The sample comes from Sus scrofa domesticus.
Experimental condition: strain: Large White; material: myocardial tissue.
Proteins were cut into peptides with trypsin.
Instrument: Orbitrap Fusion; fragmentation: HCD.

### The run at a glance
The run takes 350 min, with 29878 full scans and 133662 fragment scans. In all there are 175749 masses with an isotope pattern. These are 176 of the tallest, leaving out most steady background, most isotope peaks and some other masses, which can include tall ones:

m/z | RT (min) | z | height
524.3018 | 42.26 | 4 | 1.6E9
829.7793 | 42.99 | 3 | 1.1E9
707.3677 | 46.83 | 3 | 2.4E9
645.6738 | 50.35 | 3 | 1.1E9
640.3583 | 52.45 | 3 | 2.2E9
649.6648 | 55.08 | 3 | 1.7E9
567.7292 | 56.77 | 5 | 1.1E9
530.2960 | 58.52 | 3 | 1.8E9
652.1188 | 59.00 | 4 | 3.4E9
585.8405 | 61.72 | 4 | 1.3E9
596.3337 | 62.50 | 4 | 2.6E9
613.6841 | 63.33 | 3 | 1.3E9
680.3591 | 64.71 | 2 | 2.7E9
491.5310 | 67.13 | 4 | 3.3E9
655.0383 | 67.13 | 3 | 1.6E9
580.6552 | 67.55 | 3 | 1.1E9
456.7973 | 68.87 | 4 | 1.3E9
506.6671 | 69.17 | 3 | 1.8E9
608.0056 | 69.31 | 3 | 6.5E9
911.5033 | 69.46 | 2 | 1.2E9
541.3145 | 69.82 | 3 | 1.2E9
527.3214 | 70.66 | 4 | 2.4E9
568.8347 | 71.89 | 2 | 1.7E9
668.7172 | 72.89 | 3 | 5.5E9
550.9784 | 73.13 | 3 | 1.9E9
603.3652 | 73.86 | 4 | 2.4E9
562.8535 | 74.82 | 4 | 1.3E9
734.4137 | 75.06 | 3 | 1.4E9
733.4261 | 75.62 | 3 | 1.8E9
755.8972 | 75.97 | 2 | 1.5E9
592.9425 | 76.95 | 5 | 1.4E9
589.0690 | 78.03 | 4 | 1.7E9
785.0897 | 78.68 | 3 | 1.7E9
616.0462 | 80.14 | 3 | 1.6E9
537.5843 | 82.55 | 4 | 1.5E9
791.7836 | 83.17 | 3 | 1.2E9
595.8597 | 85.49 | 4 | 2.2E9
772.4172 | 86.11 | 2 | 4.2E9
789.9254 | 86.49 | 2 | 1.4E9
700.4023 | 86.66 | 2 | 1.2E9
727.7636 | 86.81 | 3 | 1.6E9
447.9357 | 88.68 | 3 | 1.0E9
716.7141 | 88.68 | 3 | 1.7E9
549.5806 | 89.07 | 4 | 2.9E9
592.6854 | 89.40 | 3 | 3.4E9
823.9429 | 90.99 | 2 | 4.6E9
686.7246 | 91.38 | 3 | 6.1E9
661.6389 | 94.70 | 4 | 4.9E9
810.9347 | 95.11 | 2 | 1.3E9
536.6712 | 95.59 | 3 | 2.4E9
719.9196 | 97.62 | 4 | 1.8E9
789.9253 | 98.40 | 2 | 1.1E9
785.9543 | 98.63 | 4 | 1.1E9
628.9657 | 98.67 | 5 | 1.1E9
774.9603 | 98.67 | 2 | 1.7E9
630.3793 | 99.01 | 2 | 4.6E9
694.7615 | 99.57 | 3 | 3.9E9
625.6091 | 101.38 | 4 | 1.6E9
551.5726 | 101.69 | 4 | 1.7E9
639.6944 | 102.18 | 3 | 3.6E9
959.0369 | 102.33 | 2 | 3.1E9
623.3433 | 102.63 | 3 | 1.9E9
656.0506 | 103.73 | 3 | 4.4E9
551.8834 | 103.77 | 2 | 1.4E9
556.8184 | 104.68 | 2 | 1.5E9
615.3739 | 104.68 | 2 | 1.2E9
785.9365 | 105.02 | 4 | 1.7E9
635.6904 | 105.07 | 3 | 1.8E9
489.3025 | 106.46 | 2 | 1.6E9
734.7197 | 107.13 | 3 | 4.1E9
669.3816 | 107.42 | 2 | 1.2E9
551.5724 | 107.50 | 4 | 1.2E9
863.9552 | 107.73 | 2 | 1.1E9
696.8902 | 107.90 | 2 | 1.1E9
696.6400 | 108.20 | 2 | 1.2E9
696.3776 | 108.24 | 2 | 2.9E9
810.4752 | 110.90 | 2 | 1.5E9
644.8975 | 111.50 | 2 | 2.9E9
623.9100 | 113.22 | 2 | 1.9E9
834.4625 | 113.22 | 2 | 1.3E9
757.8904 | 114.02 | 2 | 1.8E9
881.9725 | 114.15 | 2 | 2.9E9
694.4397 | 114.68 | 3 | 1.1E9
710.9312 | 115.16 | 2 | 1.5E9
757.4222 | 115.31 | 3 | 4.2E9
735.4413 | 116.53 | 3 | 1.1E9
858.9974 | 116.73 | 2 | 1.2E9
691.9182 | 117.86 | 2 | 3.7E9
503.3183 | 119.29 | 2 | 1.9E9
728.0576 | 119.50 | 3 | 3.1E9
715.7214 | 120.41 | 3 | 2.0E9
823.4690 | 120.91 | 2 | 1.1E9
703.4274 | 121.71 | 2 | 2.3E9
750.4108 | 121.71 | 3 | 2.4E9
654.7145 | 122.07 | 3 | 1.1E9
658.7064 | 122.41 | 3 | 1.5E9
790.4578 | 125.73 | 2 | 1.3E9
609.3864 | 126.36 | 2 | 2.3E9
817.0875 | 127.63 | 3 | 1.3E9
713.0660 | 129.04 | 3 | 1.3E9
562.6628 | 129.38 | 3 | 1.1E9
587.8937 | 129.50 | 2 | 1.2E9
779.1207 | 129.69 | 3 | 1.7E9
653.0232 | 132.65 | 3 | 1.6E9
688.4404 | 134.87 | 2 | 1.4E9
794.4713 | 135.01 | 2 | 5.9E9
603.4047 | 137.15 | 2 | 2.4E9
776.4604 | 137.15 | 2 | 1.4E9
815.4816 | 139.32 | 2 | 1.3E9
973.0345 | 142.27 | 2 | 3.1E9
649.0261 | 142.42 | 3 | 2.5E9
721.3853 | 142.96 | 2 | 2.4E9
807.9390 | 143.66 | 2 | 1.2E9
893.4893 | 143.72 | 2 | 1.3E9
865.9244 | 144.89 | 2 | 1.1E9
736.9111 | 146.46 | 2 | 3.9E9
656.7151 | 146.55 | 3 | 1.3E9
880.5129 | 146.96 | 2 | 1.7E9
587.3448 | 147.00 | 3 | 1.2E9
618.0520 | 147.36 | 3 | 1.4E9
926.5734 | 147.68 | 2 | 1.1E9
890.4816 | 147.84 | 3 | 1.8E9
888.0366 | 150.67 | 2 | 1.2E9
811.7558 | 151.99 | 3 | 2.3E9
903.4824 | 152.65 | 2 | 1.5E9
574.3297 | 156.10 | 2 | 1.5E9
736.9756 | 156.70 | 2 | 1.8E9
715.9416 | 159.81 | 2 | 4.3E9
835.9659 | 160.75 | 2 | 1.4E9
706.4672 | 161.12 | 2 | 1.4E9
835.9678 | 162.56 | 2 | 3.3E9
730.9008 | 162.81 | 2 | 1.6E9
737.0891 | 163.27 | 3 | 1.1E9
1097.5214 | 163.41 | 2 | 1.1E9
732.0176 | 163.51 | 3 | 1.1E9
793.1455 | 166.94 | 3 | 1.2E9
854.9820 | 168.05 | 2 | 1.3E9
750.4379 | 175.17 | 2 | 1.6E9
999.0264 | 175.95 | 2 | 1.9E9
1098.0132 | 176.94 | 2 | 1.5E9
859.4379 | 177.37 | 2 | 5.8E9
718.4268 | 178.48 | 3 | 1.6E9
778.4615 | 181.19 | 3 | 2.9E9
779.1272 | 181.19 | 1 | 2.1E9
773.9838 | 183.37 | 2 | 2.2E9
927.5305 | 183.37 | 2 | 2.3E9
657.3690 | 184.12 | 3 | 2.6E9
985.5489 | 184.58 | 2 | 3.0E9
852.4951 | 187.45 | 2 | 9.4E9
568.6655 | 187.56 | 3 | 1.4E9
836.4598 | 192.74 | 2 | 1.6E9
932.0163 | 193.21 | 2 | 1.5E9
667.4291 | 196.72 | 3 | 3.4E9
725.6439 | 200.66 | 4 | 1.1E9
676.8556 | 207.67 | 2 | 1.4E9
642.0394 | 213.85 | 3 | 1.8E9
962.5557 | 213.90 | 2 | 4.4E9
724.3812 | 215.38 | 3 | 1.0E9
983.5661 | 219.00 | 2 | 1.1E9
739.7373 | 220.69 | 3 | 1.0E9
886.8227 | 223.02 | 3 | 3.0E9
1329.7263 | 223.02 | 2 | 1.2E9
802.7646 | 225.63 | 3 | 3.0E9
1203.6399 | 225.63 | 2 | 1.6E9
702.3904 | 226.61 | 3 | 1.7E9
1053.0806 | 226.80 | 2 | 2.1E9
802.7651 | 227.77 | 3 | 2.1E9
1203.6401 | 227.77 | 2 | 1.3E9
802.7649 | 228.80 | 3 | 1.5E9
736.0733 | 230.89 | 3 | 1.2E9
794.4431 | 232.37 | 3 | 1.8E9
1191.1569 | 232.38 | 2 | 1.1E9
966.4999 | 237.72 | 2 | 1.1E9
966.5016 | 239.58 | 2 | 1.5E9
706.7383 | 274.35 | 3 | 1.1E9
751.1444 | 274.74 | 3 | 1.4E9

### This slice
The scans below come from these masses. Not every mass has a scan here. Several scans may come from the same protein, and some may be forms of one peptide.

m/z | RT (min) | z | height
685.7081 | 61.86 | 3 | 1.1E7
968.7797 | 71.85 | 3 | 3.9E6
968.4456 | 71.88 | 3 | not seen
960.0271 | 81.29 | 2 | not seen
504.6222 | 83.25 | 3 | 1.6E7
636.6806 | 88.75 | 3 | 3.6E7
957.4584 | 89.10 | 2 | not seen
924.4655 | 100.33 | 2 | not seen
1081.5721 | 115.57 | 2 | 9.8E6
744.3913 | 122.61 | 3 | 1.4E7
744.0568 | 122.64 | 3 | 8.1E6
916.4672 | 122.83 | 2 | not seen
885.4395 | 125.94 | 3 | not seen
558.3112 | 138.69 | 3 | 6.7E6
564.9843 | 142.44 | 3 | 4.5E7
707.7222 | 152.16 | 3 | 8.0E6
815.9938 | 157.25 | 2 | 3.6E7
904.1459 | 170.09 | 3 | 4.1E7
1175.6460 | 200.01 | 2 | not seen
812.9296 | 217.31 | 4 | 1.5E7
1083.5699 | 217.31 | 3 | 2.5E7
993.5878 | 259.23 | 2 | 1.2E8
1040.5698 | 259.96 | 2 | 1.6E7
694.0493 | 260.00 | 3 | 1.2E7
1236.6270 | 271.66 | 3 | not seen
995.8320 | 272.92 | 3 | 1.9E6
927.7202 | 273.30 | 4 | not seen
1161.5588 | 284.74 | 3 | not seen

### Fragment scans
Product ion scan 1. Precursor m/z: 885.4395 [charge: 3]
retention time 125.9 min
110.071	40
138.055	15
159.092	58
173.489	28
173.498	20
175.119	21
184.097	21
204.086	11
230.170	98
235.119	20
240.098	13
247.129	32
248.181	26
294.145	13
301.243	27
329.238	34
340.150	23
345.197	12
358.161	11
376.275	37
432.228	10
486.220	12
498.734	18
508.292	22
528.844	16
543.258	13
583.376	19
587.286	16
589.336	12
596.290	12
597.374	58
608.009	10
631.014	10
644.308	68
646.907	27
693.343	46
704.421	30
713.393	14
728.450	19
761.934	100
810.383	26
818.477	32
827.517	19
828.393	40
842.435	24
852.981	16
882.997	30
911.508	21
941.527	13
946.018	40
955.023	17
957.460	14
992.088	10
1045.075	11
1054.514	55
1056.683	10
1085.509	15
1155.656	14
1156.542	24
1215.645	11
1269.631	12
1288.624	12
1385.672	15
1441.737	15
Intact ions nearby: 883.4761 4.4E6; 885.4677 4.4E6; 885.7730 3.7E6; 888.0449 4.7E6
What it could be: {"[+229.1629]-DSPDPSWAALPPHPDEGALPAER": "very strong, 99%"}
Assigned peaks: [(175.119, "y1 +R"), (713.393, "y7"), (842.435, "y8 +E"), (957.460, "y9 +D"), (1054.514, "y10 +P"), (596.290, "y11^2 +H"), (1288.624, "y12 +P"), (1385.672, "y13 +P"), (693.343, "y13^2"), (345.197, "b1 +[+229.1629]-D"), (432.228, "b2 +S"), (644.308, "b4 +PD"), (828.393, "b6 +PS"), (1085.509, "b8 +WA"), (1156.542, "b9 +A"), (1269.631, "b10 +L"), (587.286, "y11-18^2"), (810.383, "b6-18"), (110.071, "immonium H"), (159.092, "immonium W"), (230.170, "cleaved tag")]

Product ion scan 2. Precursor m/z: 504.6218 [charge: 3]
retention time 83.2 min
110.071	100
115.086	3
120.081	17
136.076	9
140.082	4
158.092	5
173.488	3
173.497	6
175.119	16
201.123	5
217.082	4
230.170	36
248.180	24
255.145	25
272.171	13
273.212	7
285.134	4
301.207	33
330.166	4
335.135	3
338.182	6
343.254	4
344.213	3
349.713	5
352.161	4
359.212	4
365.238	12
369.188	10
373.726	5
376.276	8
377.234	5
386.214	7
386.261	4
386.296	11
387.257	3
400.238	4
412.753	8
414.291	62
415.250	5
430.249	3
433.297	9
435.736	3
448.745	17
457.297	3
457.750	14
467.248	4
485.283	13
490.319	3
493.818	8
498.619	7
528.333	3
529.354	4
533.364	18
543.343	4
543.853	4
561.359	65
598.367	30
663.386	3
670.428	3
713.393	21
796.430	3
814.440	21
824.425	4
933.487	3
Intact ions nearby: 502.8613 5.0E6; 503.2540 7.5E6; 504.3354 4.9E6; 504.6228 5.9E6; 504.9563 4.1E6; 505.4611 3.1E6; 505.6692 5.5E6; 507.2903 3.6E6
What it could be: {"[+229.1629]-ALFHTDLVNPR": "very strong, 99%"}
Assigned peaks: [(175.119, "y1 +R"), (272.171, "y2 +P"), (386.214, "y3 +N"), (485.283, "y4 +V"), (598.367, "y5 +L"), (713.393, "y6 +D"), (814.440, "y7 +T"), (301.207, "b1 +[+229.1629]-A"), (414.291, "b2 +L"), (561.359, "b3 +F"), (349.713, "b4^2 +H"), (400.238, "b5^2 +T"), (457.750, "b6^2 +D"), (158.092, "y1-17"), (255.145, "y2-17"), (369.188, "y3-17"), (796.430, "y7-18"), (933.487, "y8-18"), (467.248, "y8-18^2"), (448.745, "b6-18^2"), (273.212, "a1"), (386.296, "a2"), (533.364, "a3"), (498.619, "parent-18^3"), (217.082, "internal-TD"), (285.134, "internal-FH"), (330.166, "internal-TDL"), (110.071, "immonium H"), (120.081, "immonium F"), (230.170, "cleaved tag")]

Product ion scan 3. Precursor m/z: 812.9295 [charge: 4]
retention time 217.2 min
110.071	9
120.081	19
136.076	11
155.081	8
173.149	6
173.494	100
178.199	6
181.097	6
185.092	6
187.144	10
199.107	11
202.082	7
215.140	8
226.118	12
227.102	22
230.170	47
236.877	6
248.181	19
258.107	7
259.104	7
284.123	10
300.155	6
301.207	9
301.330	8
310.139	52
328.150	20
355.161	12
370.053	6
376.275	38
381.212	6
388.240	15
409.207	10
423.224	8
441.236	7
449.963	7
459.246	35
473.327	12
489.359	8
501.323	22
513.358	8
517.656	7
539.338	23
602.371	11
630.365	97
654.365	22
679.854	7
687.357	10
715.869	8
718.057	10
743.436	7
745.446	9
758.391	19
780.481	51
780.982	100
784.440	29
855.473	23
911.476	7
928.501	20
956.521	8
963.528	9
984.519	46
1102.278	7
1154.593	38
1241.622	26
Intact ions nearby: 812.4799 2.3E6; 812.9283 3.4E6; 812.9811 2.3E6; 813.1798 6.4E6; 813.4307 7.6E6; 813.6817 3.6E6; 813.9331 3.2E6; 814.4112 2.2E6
What it could be: {"[+229.1629]-ASLEPGAEPETIVNSGLISPEGLAIDHFR": "strong, 90%"}
Assigned peaks: [(459.246, "y3 +HFR"), (687.357, "y5 +ID"), (758.391, "y6 +A"), (928.501, "y8 +GL"), (1154.593, "y10 +PE"), (1241.622, "y11 +S"), (301.207, "b1 +[+229.1629]-A"), (388.240, "b2 +S"), (501.323, "b3 +L"), (630.365, "b4 +E"), (784.440, "b6 +PG"), (855.473, "b7 +A"), (984.519, "b8 +E"), (441.236, "y3-18"), (911.476, "y8-17"), (473.327, "a3"), (602.371, "a4"), (956.521, "a8"), (226.118, "internal-PGA"), (258.107, "internal-GAE"), (259.104, "internal-NSG"), (284.123, "internal-EPG"), (300.155, "internal-EGL"), (310.139, "internal-PET-18"), (328.150, "internal-PET"), (355.161, "internal-EPGA"), (110.071, "immonium H"), (120.081, "immonium F"), (230.170, "cleaved tag")]

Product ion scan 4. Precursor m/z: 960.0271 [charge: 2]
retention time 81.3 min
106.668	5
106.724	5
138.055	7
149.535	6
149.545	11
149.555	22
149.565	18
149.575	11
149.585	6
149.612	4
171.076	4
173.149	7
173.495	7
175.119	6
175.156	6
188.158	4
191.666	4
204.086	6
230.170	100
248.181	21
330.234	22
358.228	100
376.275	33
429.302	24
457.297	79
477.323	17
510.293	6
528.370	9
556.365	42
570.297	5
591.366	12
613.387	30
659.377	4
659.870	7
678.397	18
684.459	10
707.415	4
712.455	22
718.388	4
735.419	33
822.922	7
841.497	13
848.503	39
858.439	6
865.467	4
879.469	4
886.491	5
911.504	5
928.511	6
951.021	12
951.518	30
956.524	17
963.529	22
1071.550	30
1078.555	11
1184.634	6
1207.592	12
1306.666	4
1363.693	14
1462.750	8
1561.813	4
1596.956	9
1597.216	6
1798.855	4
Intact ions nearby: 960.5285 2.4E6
What it could be: {"[+229.1629]-QVVGVEDDIGSNTK[+229.1629]": "very strong, 99%"}
Assigned peaks: [(376.275, "y1 +K[+229.1629]"), (477.323, "y2 +T"), (591.366, "y3 +N"), (678.397, "y4 +S"), (735.419, "y5 +G"), (848.503, "y6 +I"), (963.529, "y7 +D"), (1078.555, "y8 +D"), (1207.592, "y9 +E"), (1306.666, "y10 +V"), (1363.693, "y11 +G"), (1462.750, "y12 +V"), (1561.813, "y13 +V"), (358.228, "b1 +[+229.1629]-Q"), (457.297, "b2 +V"), (556.365, "b3 +V"), (613.387, "b4 +G"), (712.455, "b5 +V"), (841.497, "b6 +E"), (956.524, "b7 +D"), (1071.550, "b8 +D"), (1184.634, "b9 +I"), (718.388, "y5-17"), (330.234, "a1"), (429.302, "a2"), (528.370, "a3"), (684.459, "a5"), (951.021, "parent-18^2"), (951.518, "parent-17^2"), (230.170, "cleaved tag")]

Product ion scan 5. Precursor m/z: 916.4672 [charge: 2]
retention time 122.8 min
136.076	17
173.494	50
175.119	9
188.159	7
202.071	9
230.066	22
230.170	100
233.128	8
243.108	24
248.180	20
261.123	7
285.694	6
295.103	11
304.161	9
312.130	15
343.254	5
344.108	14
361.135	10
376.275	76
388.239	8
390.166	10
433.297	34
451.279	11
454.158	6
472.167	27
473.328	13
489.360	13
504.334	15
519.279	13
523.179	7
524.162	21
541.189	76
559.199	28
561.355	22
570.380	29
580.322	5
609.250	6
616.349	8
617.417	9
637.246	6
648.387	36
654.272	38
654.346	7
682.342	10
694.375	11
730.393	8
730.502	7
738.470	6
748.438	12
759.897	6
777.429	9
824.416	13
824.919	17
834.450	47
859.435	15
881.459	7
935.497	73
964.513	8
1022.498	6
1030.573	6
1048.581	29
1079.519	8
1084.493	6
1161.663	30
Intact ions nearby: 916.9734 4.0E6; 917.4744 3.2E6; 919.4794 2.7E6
What it could be: {"[+229.1629]-GTMYWTDSGLDK[+229.1629]": "strong, 90%"}
Assigned peaks: [(376.275, "y1 +K[+229.1629]"), (748.438, "y5"), (964.513, "y7 +TD"), (388.239, "b2 +[+229.1629]-GT"), (519.279, "b3 +M"), (682.342, "b4 +Y"), (1084.493, "b7 +WTD"), (654.346, "a4"), (136.076, "immonium Y"), (230.170, "cleaved tag")]

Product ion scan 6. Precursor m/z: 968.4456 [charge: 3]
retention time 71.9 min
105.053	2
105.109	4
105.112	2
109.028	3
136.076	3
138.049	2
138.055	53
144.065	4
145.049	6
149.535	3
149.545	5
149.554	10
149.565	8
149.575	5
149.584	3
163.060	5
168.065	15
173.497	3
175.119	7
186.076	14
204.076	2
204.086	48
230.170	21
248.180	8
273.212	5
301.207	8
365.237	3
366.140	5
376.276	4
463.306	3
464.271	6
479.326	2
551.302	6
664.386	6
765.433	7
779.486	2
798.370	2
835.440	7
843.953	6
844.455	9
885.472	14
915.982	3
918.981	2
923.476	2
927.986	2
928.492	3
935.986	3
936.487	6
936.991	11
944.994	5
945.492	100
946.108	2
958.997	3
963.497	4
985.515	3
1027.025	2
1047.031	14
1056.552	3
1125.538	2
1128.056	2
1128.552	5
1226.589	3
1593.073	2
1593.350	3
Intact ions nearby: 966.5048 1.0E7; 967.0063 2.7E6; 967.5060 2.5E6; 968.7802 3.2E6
What it could be: {"[+229.1629]-AYSLTYGAIN[+1216.4229]QTR": "strong, 90%"}
Assigned peaks: [(175.119, "y1 +R"), (301.207, "b1 +[+229.1629]-A"), (464.271, "b2 +Y"), (551.302, "b3 +S"), (664.386, "b4 +L"), (765.433, "b5 +T"), (928.492, "b6 +Y"), (985.515, "b7 +G"), (1056.552, "b8 +A"), (273.212, "a1"), (138.055, "HexNAc fragment oxonium"), (144.065, "HexNAc fragment oxonium"), (168.065, "HexNAc-2H2O oxonium"), (186.076, "HexNAc-H2O oxonium"), (204.086, "HexNAc oxonium"), (366.140, "HexHexNAc oxonium"), (843.953, "Y0^2"), (945.492, "Y1^2"), (1047.031, "Y2^2"), (1128.056, "Y3^2"), (136.076, "immonium Y"), (230.170, "cleaved tag"), (844.455, "Y0^2 M+1"), (1128.552, "Y3^2 M+1")]

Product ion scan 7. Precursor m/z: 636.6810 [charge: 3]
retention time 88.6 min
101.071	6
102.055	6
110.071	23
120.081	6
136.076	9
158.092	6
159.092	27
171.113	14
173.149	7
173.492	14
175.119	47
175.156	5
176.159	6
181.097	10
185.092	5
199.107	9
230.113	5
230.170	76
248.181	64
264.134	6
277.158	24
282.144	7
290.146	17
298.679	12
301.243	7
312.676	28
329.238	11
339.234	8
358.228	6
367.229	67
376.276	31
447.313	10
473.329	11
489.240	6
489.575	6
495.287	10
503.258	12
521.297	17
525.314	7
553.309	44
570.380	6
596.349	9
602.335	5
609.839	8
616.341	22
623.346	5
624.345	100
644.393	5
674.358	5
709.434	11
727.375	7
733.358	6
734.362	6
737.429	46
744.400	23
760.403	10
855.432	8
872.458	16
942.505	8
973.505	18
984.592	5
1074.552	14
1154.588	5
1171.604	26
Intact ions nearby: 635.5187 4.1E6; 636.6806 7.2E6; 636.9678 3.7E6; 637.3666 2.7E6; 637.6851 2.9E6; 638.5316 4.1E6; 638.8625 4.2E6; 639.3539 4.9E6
What it could be: {"[+229.1629]-HWAIPTTQQLNVDR": "very strong, 99%"}
Assigned peaks: [(175.119, "y1 +R"), (290.146, "y2 +D"), (503.258, "y4 +NV"), (616.341, "y5 +L"), (744.400, "y6 +Q"), (872.458, "y7 +Q"), (973.505, "y8 +T"), (1074.552, "y9 +T"), (1171.604, "y10 +P"), (367.229, "b1 +[+229.1629]-H"), (553.309, "b2 +W"), (277.158, "b2^2"), (624.345, "b3 +A"), (312.676, "b3^2"), (737.429, "b4 +I"), (158.092, "y1-17"), (727.375, "y6-17"), (855.432, "y7-17"), (1154.588, "y10-17"), (339.234, "a1"), (525.314, "a2"), (596.349, "a3"), (709.434, "a4"), (171.113, "internal-PT-28"), (181.097, "internal-PT-18"), (199.107, "internal-PT"), (230.113, "internal-TQ"), (101.071, "immonium Q"), (110.071, "immonium H"), (159.092, "immonium W"), (230.170, "cleaved tag")]

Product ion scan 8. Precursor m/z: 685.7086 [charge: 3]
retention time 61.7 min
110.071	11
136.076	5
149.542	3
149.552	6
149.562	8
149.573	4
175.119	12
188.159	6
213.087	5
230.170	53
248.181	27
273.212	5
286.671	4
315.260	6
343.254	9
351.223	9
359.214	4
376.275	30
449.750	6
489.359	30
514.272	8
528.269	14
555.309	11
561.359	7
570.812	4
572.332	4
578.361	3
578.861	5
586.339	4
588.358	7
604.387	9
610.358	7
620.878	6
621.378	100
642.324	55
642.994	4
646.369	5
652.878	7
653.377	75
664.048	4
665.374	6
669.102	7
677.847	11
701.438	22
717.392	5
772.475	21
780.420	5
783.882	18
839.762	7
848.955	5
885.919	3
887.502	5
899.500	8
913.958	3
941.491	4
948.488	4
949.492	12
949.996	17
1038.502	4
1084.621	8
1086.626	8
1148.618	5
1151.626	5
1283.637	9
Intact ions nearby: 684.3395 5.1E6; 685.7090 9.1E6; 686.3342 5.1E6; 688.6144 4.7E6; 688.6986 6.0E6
What it could be: {"[+229.1629]-EGRPQEEIDAPDLK[+229.1629]": "very strong, 99%"}
Assigned peaks: [(376.275, "y1 +K[+229.1629]"), (489.359, "y2 +L"), (604.387, "y3 +D"), (701.438, "y4 +P"), (351.223, "y4^2"), (772.475, "y5 +A"), (887.502, "y6 +D"), (848.955, "y13^2"), (359.214, "b1 +[+229.1629]-E"), (572.332, "b3 +GR"), (286.671, "b3^2"), (528.269, "b7^2"), (1283.637, "b9 +ID"), (642.324, "b9^2"), (677.847, "b10^2 +A"), (783.882, "b12^2 +PD"), (555.309, "b3-17"), (780.420, "b5-17"), (1038.502, "b7-17"), (230.170, "cleaved tag")]

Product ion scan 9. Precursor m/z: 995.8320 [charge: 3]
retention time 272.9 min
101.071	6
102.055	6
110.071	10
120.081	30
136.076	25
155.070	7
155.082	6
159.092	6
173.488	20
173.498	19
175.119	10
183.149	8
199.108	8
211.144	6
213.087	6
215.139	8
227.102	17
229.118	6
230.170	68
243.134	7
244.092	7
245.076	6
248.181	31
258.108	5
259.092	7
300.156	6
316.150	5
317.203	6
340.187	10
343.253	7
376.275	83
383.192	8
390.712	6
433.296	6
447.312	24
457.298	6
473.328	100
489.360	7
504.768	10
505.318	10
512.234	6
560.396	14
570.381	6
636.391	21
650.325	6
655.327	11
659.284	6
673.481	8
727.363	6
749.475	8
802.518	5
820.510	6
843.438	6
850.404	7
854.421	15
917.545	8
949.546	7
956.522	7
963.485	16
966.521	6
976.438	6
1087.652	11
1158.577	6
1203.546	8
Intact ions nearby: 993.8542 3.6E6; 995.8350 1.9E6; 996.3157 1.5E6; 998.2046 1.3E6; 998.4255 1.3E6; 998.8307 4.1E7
What it could be: {"[+229.1629]-FYDAQFSDLYVGTNGIISTQDFPR at M+2": "moderate, 65%"}
Assigned peaks: [(175.119, "y1 +R"), (850.404, "y7"), (963.485, "y8 +I"), (655.327, "b3 +[+229.1629]-FYD"), (854.421, "b5 +AQ"), (1203.546, "b8 +FSD"), (101.071, "immonium Q"), (120.081, "immonium F"), (136.076, "immonium Y"), (230.170, "cleaved tag")]

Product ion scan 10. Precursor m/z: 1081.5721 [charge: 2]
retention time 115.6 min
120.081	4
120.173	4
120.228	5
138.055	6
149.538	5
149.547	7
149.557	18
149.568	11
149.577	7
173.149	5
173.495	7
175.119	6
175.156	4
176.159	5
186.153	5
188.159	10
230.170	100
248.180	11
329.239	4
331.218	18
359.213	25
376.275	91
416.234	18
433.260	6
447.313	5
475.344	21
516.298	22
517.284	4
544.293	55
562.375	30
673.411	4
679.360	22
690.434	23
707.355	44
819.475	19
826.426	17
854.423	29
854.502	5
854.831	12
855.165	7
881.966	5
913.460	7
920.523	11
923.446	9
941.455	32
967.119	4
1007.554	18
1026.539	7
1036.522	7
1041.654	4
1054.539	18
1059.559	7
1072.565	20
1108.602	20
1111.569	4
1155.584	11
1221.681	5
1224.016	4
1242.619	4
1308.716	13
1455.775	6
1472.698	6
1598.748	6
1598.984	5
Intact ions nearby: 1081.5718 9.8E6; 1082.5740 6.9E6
What it could be: {"[+229.1629]-EGQYFSLTSTEQSVK[+229.1629]": "very strong, 99%"}
Assigned peaks: [(376.275, "y1 +K[+229.1629]"), (475.344, "y2 +V"), (562.375, "y3 +S"), (690.434, "y4 +Q"), (819.475, "y5 +E"), (920.523, "y6 +T"), (1007.554, "y7 +S"), (1108.602, "y8 +T"), (1221.681, "y9 +L"), (1308.716, "y10 +S"), (1455.775, "y11 +F"), (359.213, "b1 +[+229.1629]-E"), (416.234, "b2 +G"), (544.293, "b3 +Q"), (707.355, "b4 +Y"), (854.423, "b5 +F"), (941.455, "b6 +S"), (1054.539, "b7 +L"), (1155.584, "b8 +T"), (1242.619, "b9 +S"), (1472.698, "b11 +TE"), (673.411, "y4-17"), (923.446, "b6-18"), (1036.522, "b7-18"), (331.218, "a1"), (516.298, "a3"), (679.360, "a4"), (826.426, "a5"), (913.460, "a6"), (1026.539, "a7"), (1072.565, "parent-18^2"), (120.081, "immonium F"), (230.170, "cleaved tag")]

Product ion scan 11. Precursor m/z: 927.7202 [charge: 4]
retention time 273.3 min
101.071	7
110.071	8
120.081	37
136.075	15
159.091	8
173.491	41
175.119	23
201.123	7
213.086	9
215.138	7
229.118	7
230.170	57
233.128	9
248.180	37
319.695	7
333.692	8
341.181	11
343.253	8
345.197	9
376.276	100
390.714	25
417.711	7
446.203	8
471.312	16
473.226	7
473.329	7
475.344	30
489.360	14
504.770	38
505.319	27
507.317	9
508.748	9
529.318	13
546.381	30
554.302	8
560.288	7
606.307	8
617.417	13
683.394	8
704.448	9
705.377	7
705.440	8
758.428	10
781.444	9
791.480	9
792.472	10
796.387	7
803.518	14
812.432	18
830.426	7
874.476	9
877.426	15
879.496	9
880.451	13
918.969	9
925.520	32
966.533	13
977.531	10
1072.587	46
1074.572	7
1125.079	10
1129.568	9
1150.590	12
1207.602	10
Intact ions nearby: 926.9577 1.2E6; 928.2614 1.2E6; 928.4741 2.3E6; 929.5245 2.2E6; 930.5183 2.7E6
What it could be: {"[+229.1629]-LQPDELFPYGQSLGDQLLQEGDDESSAAVK[+229.1629]": "strong, 90%"}
Assigned peaks: [(376.276, "y1 +K[+229.1629]"), (475.344, "y2 +V"), (546.381, "y3 +A"), (617.417, "y4 +A"), (704.448, "y5 +S"), (791.480, "y6 +S"), (1150.590, "y9 +DDE"), (1207.602, "y10 +G"), (343.253, "b1 +[+229.1629]-L"), (471.312, "b2 +Q"), (683.394, "b4 +PD"), (812.432, "b5 +E"), (925.520, "b6 +L"), (1072.587, "b7 +F"), (446.203, "internal-PYGQ"), (101.071, "immonium Q"), (120.081, "immonium F"), (136.075, "immonium Y"), (230.170, "cleaved tag")]

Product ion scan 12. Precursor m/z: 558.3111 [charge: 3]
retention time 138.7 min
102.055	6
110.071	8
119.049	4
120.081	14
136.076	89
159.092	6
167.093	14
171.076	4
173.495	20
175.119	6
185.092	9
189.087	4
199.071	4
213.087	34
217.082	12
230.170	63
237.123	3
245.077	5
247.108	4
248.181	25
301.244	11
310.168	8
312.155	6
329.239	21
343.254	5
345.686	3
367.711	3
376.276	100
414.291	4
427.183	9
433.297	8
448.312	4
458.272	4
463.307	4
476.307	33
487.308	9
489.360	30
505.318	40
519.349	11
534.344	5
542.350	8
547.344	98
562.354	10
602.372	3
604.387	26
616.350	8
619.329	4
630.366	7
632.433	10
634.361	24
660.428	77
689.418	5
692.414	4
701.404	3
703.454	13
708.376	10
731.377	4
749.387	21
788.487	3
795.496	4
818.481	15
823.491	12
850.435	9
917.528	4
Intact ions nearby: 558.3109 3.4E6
What it could be: {"[+229.1629]-VFALYTDEEK[+229.1629]": "very strong, 99%"}
Assigned peaks: [(376.276, "y1 +K[+229.1629]"), (505.318, "y2 +E"), (634.361, "y3 +E"), (749.387, "y4 +D"), (850.435, "y5 +T"), (329.239, "b1 +[+229.1629]-V"), (476.307, "b2 +F"), (547.344, "b3 +A"), (660.428, "b4 +L"), (823.491, "b5 +Y"), (487.308, "y2-18"), (616.350, "y3-18"), (731.377, "y4-18"), (301.244, "a1"), (448.312, "a2"), (519.349, "a3"), (632.433, "a4"), (795.496, "a5"), (189.087, "internal-TD-28"), (199.071, "internal-TD-18"), (217.082, "internal-TD"), (245.077, "internal-DE"), (102.055, "immonium E"), (120.081, "immonium F"), (136.076, "immonium Y"), (230.170, "cleaved tag")]

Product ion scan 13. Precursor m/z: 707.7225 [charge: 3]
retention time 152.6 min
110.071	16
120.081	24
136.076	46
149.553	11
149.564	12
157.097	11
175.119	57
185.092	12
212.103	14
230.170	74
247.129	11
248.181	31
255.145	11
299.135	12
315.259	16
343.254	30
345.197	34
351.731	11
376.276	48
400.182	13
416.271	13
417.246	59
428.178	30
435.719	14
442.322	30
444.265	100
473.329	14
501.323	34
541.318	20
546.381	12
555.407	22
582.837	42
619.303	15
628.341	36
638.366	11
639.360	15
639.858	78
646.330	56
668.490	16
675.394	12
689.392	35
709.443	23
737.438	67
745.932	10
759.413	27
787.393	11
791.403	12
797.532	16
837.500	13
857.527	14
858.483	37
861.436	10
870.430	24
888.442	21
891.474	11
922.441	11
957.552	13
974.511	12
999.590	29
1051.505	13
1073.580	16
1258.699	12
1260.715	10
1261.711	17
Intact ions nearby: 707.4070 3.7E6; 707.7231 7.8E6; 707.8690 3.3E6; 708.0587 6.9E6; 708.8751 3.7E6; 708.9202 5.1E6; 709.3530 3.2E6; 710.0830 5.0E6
What it could be: {"[+229.1629]-DVPPVPSGGEVVLPNYPR": "very strong, 99%"}
Assigned peaks: [(175.119, "y1 +R"), (646.330, "y5"), (759.413, "y6 +L"), (858.483, "y7 +V"), (957.552, "y8 +V"), (345.197, "b1 +[+229.1629]-D"), (444.265, "b2 +V"), (541.318, "b3 +P"), (638.366, "b4 +P"), (737.438, "b5 +V"), (255.145, "y2-17"), (416.271, "a2"), (709.443, "a5"), (299.135, "internal-PSGG"), (428.178, "internal-PSGGE"), (136.076, "immonium Y"), (230.170, "cleaved tag")]

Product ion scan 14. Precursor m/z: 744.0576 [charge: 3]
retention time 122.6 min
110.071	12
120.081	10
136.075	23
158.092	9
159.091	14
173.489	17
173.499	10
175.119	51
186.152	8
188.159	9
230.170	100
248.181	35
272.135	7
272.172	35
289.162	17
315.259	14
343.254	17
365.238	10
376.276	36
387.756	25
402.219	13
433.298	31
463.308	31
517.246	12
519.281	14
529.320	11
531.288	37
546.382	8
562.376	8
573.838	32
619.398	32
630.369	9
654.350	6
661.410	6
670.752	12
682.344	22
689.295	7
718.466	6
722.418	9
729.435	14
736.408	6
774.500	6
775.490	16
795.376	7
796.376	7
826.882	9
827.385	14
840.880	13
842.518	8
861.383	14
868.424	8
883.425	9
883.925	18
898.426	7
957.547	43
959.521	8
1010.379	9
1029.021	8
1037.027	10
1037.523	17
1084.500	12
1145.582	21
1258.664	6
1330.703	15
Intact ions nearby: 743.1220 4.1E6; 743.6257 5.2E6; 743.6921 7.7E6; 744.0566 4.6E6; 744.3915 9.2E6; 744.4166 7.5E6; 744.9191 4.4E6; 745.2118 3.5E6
Compared with scan 5, the neutral mass is about 398.23 Da heavier. Shared peaks include scan 5's b3, b4 and b7. Shifted by that mass: that scan's y1 to 774.500 (y4 here).
What it could be: {"[+229.1629]-GTMYWTDSGLDK[+229.1629]IER": "strong, 90%"}
Assigned peaks: [(175.119, "y1 +R"), (774.500, "y4 +K[+229.1629]IE"), (387.756, "y4^2"), (573.838, "y8^2"), (519.281, "b3 +[+229.1629]-GTM"), (682.344, "b4 +Y"), (868.424, "b5 +W"), (1084.500, "b7 +TD"), (158.092, "y1-17"), (654.350, "a4"), (136.075, "immonium Y"), (159.091, "immonium W"), (230.170, "cleaved tag")]

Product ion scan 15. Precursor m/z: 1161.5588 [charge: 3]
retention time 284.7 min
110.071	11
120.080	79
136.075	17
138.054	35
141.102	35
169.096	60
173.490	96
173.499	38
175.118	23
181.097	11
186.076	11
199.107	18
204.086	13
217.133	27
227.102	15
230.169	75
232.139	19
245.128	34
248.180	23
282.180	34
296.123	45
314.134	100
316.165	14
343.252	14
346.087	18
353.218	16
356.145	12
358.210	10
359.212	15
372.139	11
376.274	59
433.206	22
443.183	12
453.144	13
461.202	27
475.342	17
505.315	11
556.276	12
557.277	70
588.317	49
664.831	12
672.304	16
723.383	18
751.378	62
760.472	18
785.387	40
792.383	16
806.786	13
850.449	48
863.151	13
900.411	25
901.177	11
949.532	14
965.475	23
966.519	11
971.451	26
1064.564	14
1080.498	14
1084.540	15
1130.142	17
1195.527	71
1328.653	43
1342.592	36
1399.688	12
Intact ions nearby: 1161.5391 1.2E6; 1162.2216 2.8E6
What it could be: {"[+229.1629]-ETQYVDDDFPTDFPAIAPFLADIDTSHGR": "very strong, 99%"}
Assigned peaks: [(175.118, "y1 +R"), (232.139, "y2 +G"), (557.277, "y5 +TSH"), (672.304, "y6 +D"), (785.387, "y7 +I"), (900.411, "y8 +D"), (971.451, "y9 +A"), (1084.540, "y10 +L"), (1328.653, "y12 +PF"), (664.831, "y12^2"), (1399.688, "y13 +A"), (359.212, "b1 +[+229.1629]-E"), (588.317, "b3 +TQ"), (751.378, "b4 +Y"), (850.449, "b5 +V"), (965.475, "b6 +D"), (1080.498, "b7 +D"), (1195.527, "b8 +D"), (1342.592, "b9 +F"), (723.383, "a4"), (141.102, "internal-PA-28"), (169.096, "internal-PA"), (181.097, "internal-PT-18"), (199.107, "internal-PT"), (217.133, "internal-FP-28"), (245.128, "internal-FP"), (282.180, "internal-PAI"), (296.123, "internal-PTD-18"), (314.134, "internal-PTD"), (316.165, "internal-FPA"), (346.087, "internal-DDD"), (353.218, "internal-PAIA"), (358.210, "internal-PFL"), (461.202, "internal-DFPT"), (110.071, "immonium H"), (120.080, "immonium F"), (136.075, "immonium Y"), (230.169, "cleaved tag")]

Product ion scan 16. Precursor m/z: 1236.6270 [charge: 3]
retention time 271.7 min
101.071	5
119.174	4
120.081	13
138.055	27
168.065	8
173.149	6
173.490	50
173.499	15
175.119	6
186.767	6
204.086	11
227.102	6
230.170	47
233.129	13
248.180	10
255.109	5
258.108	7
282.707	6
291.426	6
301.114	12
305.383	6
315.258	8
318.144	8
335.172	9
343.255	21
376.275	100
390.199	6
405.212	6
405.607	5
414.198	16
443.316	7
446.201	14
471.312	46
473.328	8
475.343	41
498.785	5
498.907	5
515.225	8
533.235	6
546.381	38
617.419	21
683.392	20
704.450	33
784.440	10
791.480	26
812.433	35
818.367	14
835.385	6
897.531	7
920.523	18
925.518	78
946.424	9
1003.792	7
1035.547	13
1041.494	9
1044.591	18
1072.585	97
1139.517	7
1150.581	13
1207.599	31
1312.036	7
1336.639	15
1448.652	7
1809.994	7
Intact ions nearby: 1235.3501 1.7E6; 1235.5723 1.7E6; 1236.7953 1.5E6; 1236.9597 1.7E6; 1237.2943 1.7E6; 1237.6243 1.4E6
The same neutral mass as scan 11, in a different charge state, but 2 min earlier. Recurring here: that scan's y1, y2, y3, y4, y5, y6, y9 and y10.
What it could be: {"[+229.1629]-LQPDELFPYGQSLGDQLLQEGDDESSAAVK[+229.1629]": "very strong, 99%"}
Assigned peaks: [(376.275, "y1 +K[+229.1629]"), (475.343, "y2 +V"), (546.381, "y3 +A"), (617.419, "y4 +A"), (704.450, "y5 +S"), (791.480, "y6 +S"), (920.523, "y7 +E"), (1035.547, "y8 +D"), (1150.581, "y9 +D"), (1207.599, "y10 +G"), (1336.639, "y11 +E"), (343.255, "b1 +[+229.1629]-L"), (471.312, "b2 +Q"), (683.392, "b4 +PD"), (812.433, "b5 +E"), (925.518, "b6 +L"), (1072.585, "b7 +F"), (315.258, "a1"), (443.316, "a2"), (784.440, "a5"), (1044.591, "a7"), (258.108, "internal-QE"), (301.114, "internal-GDQ"), (318.144, "internal-PYG"), (390.199, "internal-ELF"), (414.198, "internal-LGDQ"), (446.201, "internal-PYGQ"), (533.235, "internal-PYGQS"), (101.071, "immonium Q"), (120.081, "immonium F"), (230.170, "cleaved tag")]

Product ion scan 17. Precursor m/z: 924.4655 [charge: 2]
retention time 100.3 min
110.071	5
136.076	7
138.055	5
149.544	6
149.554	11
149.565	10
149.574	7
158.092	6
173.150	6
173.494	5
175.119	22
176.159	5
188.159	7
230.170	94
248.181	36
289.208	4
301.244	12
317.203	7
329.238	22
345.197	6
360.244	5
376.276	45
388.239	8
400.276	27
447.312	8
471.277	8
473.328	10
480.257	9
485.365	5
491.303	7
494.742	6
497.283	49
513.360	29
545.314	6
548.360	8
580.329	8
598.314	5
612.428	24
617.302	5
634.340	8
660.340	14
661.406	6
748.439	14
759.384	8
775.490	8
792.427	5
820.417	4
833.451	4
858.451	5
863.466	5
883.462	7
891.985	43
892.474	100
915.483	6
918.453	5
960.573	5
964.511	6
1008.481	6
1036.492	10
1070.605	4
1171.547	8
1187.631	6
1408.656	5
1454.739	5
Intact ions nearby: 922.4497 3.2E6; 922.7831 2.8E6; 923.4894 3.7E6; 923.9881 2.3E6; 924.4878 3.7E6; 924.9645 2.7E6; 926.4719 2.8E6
Against scan 5, this peptide measures about 16.00 Da heavier. Recurring here: scan 5's b2, y1, y5 and y7.
What it could be: {"[+229.1629]-GTM[+15.9949]YWTDSGLDK[+229.1629]": "strong, 90%"}
Assigned peaks: [(376.276, "y1 +K[+229.1629]"), (491.303, "y2 +D"), (661.406, "y4 +GL"), (748.439, "y5 +S"), (863.466, "y6 +D"), (964.511, "y7 +T"), (388.239, "b2 +[+229.1629]-GT"), (471.277, "b3-64"), (634.340, "b4-64"), (820.417, "b5-64"), (1036.492, "b7-64"), (1408.656, "b11-64"), (360.244, "a2"), (136.076, "immonium Y"), (230.170, "cleaved tag")]
Probable second peptide in the scan: [+229.1629]-VALVYGQM[+15.9949]NEPPGAR (2+, m/z 923.99): y1 175.119, b2 400.276, y5 497.283, b3 513.360, b4 612.428, b5 775.490, b7 960.573

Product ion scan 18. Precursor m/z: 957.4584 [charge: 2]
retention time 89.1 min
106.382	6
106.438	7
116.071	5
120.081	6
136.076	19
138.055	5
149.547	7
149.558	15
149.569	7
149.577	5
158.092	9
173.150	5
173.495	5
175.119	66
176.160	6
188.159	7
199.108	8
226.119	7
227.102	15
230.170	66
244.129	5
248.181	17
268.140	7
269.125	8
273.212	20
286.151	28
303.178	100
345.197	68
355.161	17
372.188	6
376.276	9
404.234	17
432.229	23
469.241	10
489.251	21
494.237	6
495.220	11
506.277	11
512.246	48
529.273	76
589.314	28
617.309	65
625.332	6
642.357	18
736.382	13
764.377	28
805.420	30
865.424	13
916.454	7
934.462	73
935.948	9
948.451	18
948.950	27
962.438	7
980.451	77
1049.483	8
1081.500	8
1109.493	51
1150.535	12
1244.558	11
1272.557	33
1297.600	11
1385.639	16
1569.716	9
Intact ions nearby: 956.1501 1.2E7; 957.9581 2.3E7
What it could be: {"[+229.1629]-DSGQFTDEYLPEQR": "very strong, 99%"}
Assigned peaks: [(175.119, "y1 +R"), (303.178, "y2 +Q"), (529.273, "y4 +PE"), (642.357, "y5 +L"), (805.420, "y6 +Y"), (934.462, "y7 +E"), (1049.483, "y8 +D"), (1150.535, "y9 +T"), (1297.600, "y10 +F"), (1569.716, "y13 +SGQ"), (345.197, "b1 +[+229.1629]-D"), (432.229, "b2 +S"), (489.251, "b3 +G"), (617.309, "b4 +Q"), (764.377, "b5 +F"), (865.424, "b6 +T"), (980.451, "b7 +D"), (1109.493, "b8 +E"), (1272.557, "b9 +Y"), (1385.639, "b10 +L"), (158.092, "y1-17"), (286.151, "y2-17"), (512.246, "y4-17"), (625.332, "y5-17"), (916.454, "y7-18"), (962.438, "b7-18"), (404.234, "a2"), (589.314, "a4"), (736.382, "a5"), (1081.500, "a8"), (1244.558, "a9"), (948.451, "parent-18^2"), (948.950, "parent-17^2"), (199.108, "internal-PE-28"), (227.102, "internal-PE"), (355.161, "internal-PEQ"), (120.081, "immonium F"), (136.076, "immonium Y"), (230.170, "cleaved tag")]

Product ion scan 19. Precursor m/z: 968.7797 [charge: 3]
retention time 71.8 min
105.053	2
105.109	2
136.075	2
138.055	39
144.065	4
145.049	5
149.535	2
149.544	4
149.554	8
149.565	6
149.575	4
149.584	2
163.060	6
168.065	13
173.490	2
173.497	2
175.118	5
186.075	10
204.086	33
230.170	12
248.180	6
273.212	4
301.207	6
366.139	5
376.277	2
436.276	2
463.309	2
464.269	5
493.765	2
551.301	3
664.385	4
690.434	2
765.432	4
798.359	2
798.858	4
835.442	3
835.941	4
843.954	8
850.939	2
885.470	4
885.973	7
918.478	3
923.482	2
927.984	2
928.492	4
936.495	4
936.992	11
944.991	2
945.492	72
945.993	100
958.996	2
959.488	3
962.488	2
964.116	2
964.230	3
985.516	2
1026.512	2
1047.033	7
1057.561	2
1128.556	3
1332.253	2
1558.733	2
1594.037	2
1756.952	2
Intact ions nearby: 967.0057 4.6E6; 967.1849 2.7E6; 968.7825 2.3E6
What it could be: {"[+229.1629]-AYSLTYGAIN[+1216.4229]QTR at M+1": "strong, 90%"}
Assigned peaks: [(175.118, "y1 +R"), (301.207, "b1 +[+229.1629]-A"), (464.269, "b2 +Y"), (551.301, "b3 +S"), (664.385, "b4 +L"), (765.432, "b5 +T"), (928.492, "b6 +Y"), (985.516, "b7 +G"), (273.212, "a1"), (436.276, "a2"), (138.055, "HexNAc fragment oxonium"), (144.065, "HexNAc fragment oxonium"), (168.065, "HexNAc-2H2O oxonium"), (186.075, "HexNAc-H2O oxonium"), (204.086, "HexNAc oxonium"), (366.139, "HexHexNAc oxonium"), (843.954, "Y0^2"), (945.492, "Y1^2"), (1047.033, "Y2^2"), (136.075, "immonium Y"), (230.170, "cleaved tag"), (945.993, "Y1^2 M+1")]

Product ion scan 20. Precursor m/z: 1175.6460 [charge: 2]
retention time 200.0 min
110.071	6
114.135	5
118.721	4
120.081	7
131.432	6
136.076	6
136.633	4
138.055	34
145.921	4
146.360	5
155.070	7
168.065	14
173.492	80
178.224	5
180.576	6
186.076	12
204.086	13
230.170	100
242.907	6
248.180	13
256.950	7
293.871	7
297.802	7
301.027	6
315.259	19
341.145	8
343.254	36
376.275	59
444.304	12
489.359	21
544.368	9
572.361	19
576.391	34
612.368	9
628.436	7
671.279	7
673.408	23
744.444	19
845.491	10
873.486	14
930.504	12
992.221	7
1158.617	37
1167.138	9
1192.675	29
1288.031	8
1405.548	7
What it could be: {"[+229.1629]-ITQTAEGLDPENYLSIK[+229.1629]": "very strong, 99%"}
Assigned peaks: [(376.275, "y1 +K[+229.1629]"), (489.359, "y2 +I"), (576.391, "y3 +S"), (1192.675, "y8"), (343.254, "b1 +[+229.1629]-I"), (444.304, "b2 +T"), (572.361, "b3 +Q"), (673.408, "b4 +T"), (744.444, "b5 +A"), (873.486, "b6 +E"), (930.504, "b7 +G"), (1158.617, "b9 +LD"), (315.259, "a1"), (544.368, "a3"), (845.491, "a6"), (1167.138, "parent-17^2"), (341.145, "internal-PEN"), (136.076, "immonium Y"), (230.170, "cleaved tag")]

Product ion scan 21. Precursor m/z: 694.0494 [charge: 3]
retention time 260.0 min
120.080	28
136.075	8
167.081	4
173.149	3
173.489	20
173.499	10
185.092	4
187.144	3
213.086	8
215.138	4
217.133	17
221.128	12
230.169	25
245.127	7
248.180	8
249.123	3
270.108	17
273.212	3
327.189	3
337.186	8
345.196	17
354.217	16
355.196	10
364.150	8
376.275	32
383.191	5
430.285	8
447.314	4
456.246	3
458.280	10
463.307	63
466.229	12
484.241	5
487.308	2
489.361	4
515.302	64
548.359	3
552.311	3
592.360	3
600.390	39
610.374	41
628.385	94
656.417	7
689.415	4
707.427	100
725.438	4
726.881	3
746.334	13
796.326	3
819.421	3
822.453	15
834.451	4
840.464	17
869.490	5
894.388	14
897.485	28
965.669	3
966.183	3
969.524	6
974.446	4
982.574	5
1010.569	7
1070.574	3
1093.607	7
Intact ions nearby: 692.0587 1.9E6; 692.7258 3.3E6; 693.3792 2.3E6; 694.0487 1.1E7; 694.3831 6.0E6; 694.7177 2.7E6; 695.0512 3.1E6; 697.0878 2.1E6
What it could be: {"[+229.1629]-DIGLPN[+0.9840]GLTFDPFSK[+229.1629]": "very strong, 99%"}
Assigned peaks: [(376.275, "y1 +K[+229.1629]"), (463.307, "y2 +S"), (610.374, "y3 +F"), (707.427, "y4 +P"), (354.217, "y4^2"), (822.453, "y5 +D"), (969.524, "y6 +F"), (1070.574, "y7 +T"), (726.881, "y11^2"), (345.196, "b1 +[+229.1629]-D"), (458.280, "b2 +I"), (515.302, "b3 +G"), (628.385, "b4 +L"), (725.438, "b5 +P"), (840.464, "b6 +N[+0.9840]"), (897.485, "b7 +G"), (1010.569, "b8 +L"), (592.360, "y3-18"), (689.415, "y4-18"), (1093.607, "b9-18"), (430.285, "a2"), (487.308, "a3"), (600.390, "a4"), (869.490, "a7"), (982.574, "a8"), (185.092, "internal-PN[+0.9840]-28"), (187.144, "internal-LT-28"), (213.086, "internal-PN[+0.9840]"), (215.138, "internal-LT"), (217.133, "internal-PF-28"), (221.128, "internal-TF-28"), (245.127, "internal-PF"), (249.123, "internal-TF"), (270.108, "internal-PN[+0.9840]G"), (364.150, "internal-TFD"), (383.191, "internal-GLPN[+0.9840]"), (484.241, "internal-PN[+0.9840]GLT"), (120.080, "immonium F"), (230.169, "cleaved tag")]

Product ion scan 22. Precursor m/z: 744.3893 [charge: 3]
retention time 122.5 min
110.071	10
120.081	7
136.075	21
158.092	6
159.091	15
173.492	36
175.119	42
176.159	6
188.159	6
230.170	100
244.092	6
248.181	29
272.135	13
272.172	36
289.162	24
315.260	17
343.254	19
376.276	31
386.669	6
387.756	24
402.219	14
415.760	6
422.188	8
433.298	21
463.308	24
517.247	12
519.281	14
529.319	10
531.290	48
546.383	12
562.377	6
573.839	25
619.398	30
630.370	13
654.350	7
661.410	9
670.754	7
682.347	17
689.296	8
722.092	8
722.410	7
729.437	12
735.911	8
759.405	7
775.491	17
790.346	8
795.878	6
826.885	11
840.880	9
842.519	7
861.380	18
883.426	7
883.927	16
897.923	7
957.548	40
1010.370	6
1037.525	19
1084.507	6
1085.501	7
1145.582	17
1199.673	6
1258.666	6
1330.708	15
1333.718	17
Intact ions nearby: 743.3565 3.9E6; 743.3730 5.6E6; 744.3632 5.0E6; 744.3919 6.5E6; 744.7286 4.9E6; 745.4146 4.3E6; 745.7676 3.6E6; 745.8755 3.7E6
What it could be: {"[+229.1629]-GTMYWTDSGLDK[+229.1629]IER at M+1": "weak, 55%"}
Assigned peaks: [(175.119, "y1 +R"), (387.756, "y4^2 +K[+229.1629]IE"), (573.839, "y8^2"), (519.281, "b3 +[+229.1629]-GTM"), (682.347, "b4 +Y"), (1084.507, "b7 +WTD"), (158.092, "y1-17"), (654.350, "a4"), (136.075, "immonium Y"), (159.091, "immonium W"), (230.170, "cleaved tag"), (1085.501, "b7 M+1")]

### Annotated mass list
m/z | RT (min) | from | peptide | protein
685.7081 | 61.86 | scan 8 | [+229.1629]-EGRPQEEIDAPDLK[+229.1629] | NID2
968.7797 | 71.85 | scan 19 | [+229.1629]-AYSLTYGAIN[+1216.4229]QTR at M+1 | NID2
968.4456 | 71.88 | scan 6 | [+229.1629]-AYSLTYGAIN[+1216.4229]QTR | NID2
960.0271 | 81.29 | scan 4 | [+229.1629]-QVVGVEDDIGSNTK[+229.1629] | NID2
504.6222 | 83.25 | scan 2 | [+229.1629]-ALFHTDLVNPR | NID2
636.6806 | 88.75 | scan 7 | [+229.1629]-HWAIPTTQQLNVDR | NID2
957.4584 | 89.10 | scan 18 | [+229.1629]-DSGQFTDEYLPEQR | NID2
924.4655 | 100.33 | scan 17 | [+229.1629]-GTM[+15.9949]YWTDSGLDK[+229.1629] | NID2
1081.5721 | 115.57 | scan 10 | [+229.1629]-EGQYFSLTSTEQSVK[+229.1629] | a variant or close relative of NID2
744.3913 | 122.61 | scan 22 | [+229.1629]-GTMYWTDSGLDK[+229.1629]IER at M+1 (uncertain) | NID2, if the peptide is right
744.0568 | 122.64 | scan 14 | [+229.1629]-GTMYWTDSGLDK[+229.1629]IER | NID2
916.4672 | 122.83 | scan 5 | [+229.1629]-GTMYWTDSGLDK[+229.1629] | NID2
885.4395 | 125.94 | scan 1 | [+229.1629]-DSPDPSWAALPPHPDEGALPAER | NID2
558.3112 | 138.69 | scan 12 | [+229.1629]-VFALYTDEEK[+229.1629] | NID2
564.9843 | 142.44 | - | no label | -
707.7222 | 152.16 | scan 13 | [+229.1629]-DVPPVPSGGEVVLPNYPR | NID2
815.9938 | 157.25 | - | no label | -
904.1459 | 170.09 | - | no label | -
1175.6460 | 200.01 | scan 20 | [+229.1629]-ITQTAEGLDPENYLSIK[+229.1629] | NID2
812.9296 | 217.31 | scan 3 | [+229.1629]-ASLEPGAEPETIVNSGLISPEGLAIDHFR | NID2
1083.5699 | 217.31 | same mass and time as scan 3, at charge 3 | [+229.1629]-ASLEPGAEPETIVNSGLISPEGLAIDHFR | NID2
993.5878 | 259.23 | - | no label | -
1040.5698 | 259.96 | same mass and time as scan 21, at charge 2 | [+229.1629]-DIGLPN[+0.9840]GLTFDPFSK[+229.1629] | NID2
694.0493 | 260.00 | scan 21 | [+229.1629]-DIGLPN[+0.9840]GLTFDPFSK[+229.1629] | NID2
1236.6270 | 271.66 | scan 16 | [+229.1629]-LQPDELFPYGQSLGDQLLQEGDDESSAAVK[+229.1629] | NID2
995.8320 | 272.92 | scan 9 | [+229.1629]-FYDAQFSDLYVGTNGIISTQDFPR at M+2 (uncertain) | NID2, if the peptide is right
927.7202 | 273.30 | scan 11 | [+229.1629]-LQPDELFPYGQSLGDQLLQEGDDESSAAVK[+229.1629] | NID2
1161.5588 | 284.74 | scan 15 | [+229.1629]-ETQYVDDDFPTDFPAIAPFLADIDTSHGR | NID2

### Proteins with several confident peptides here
- Scans 1, 2, 3, 4, 5, 6, 7, 8, 10, 11, 12, 13, 14, 15, 16, 17, 18, 19, 20 and 21: 17 peptides of Nidogen-2 (NID2, A0A8D1KR58) or of its close relatives. Scans 9 and 22 may belong here too.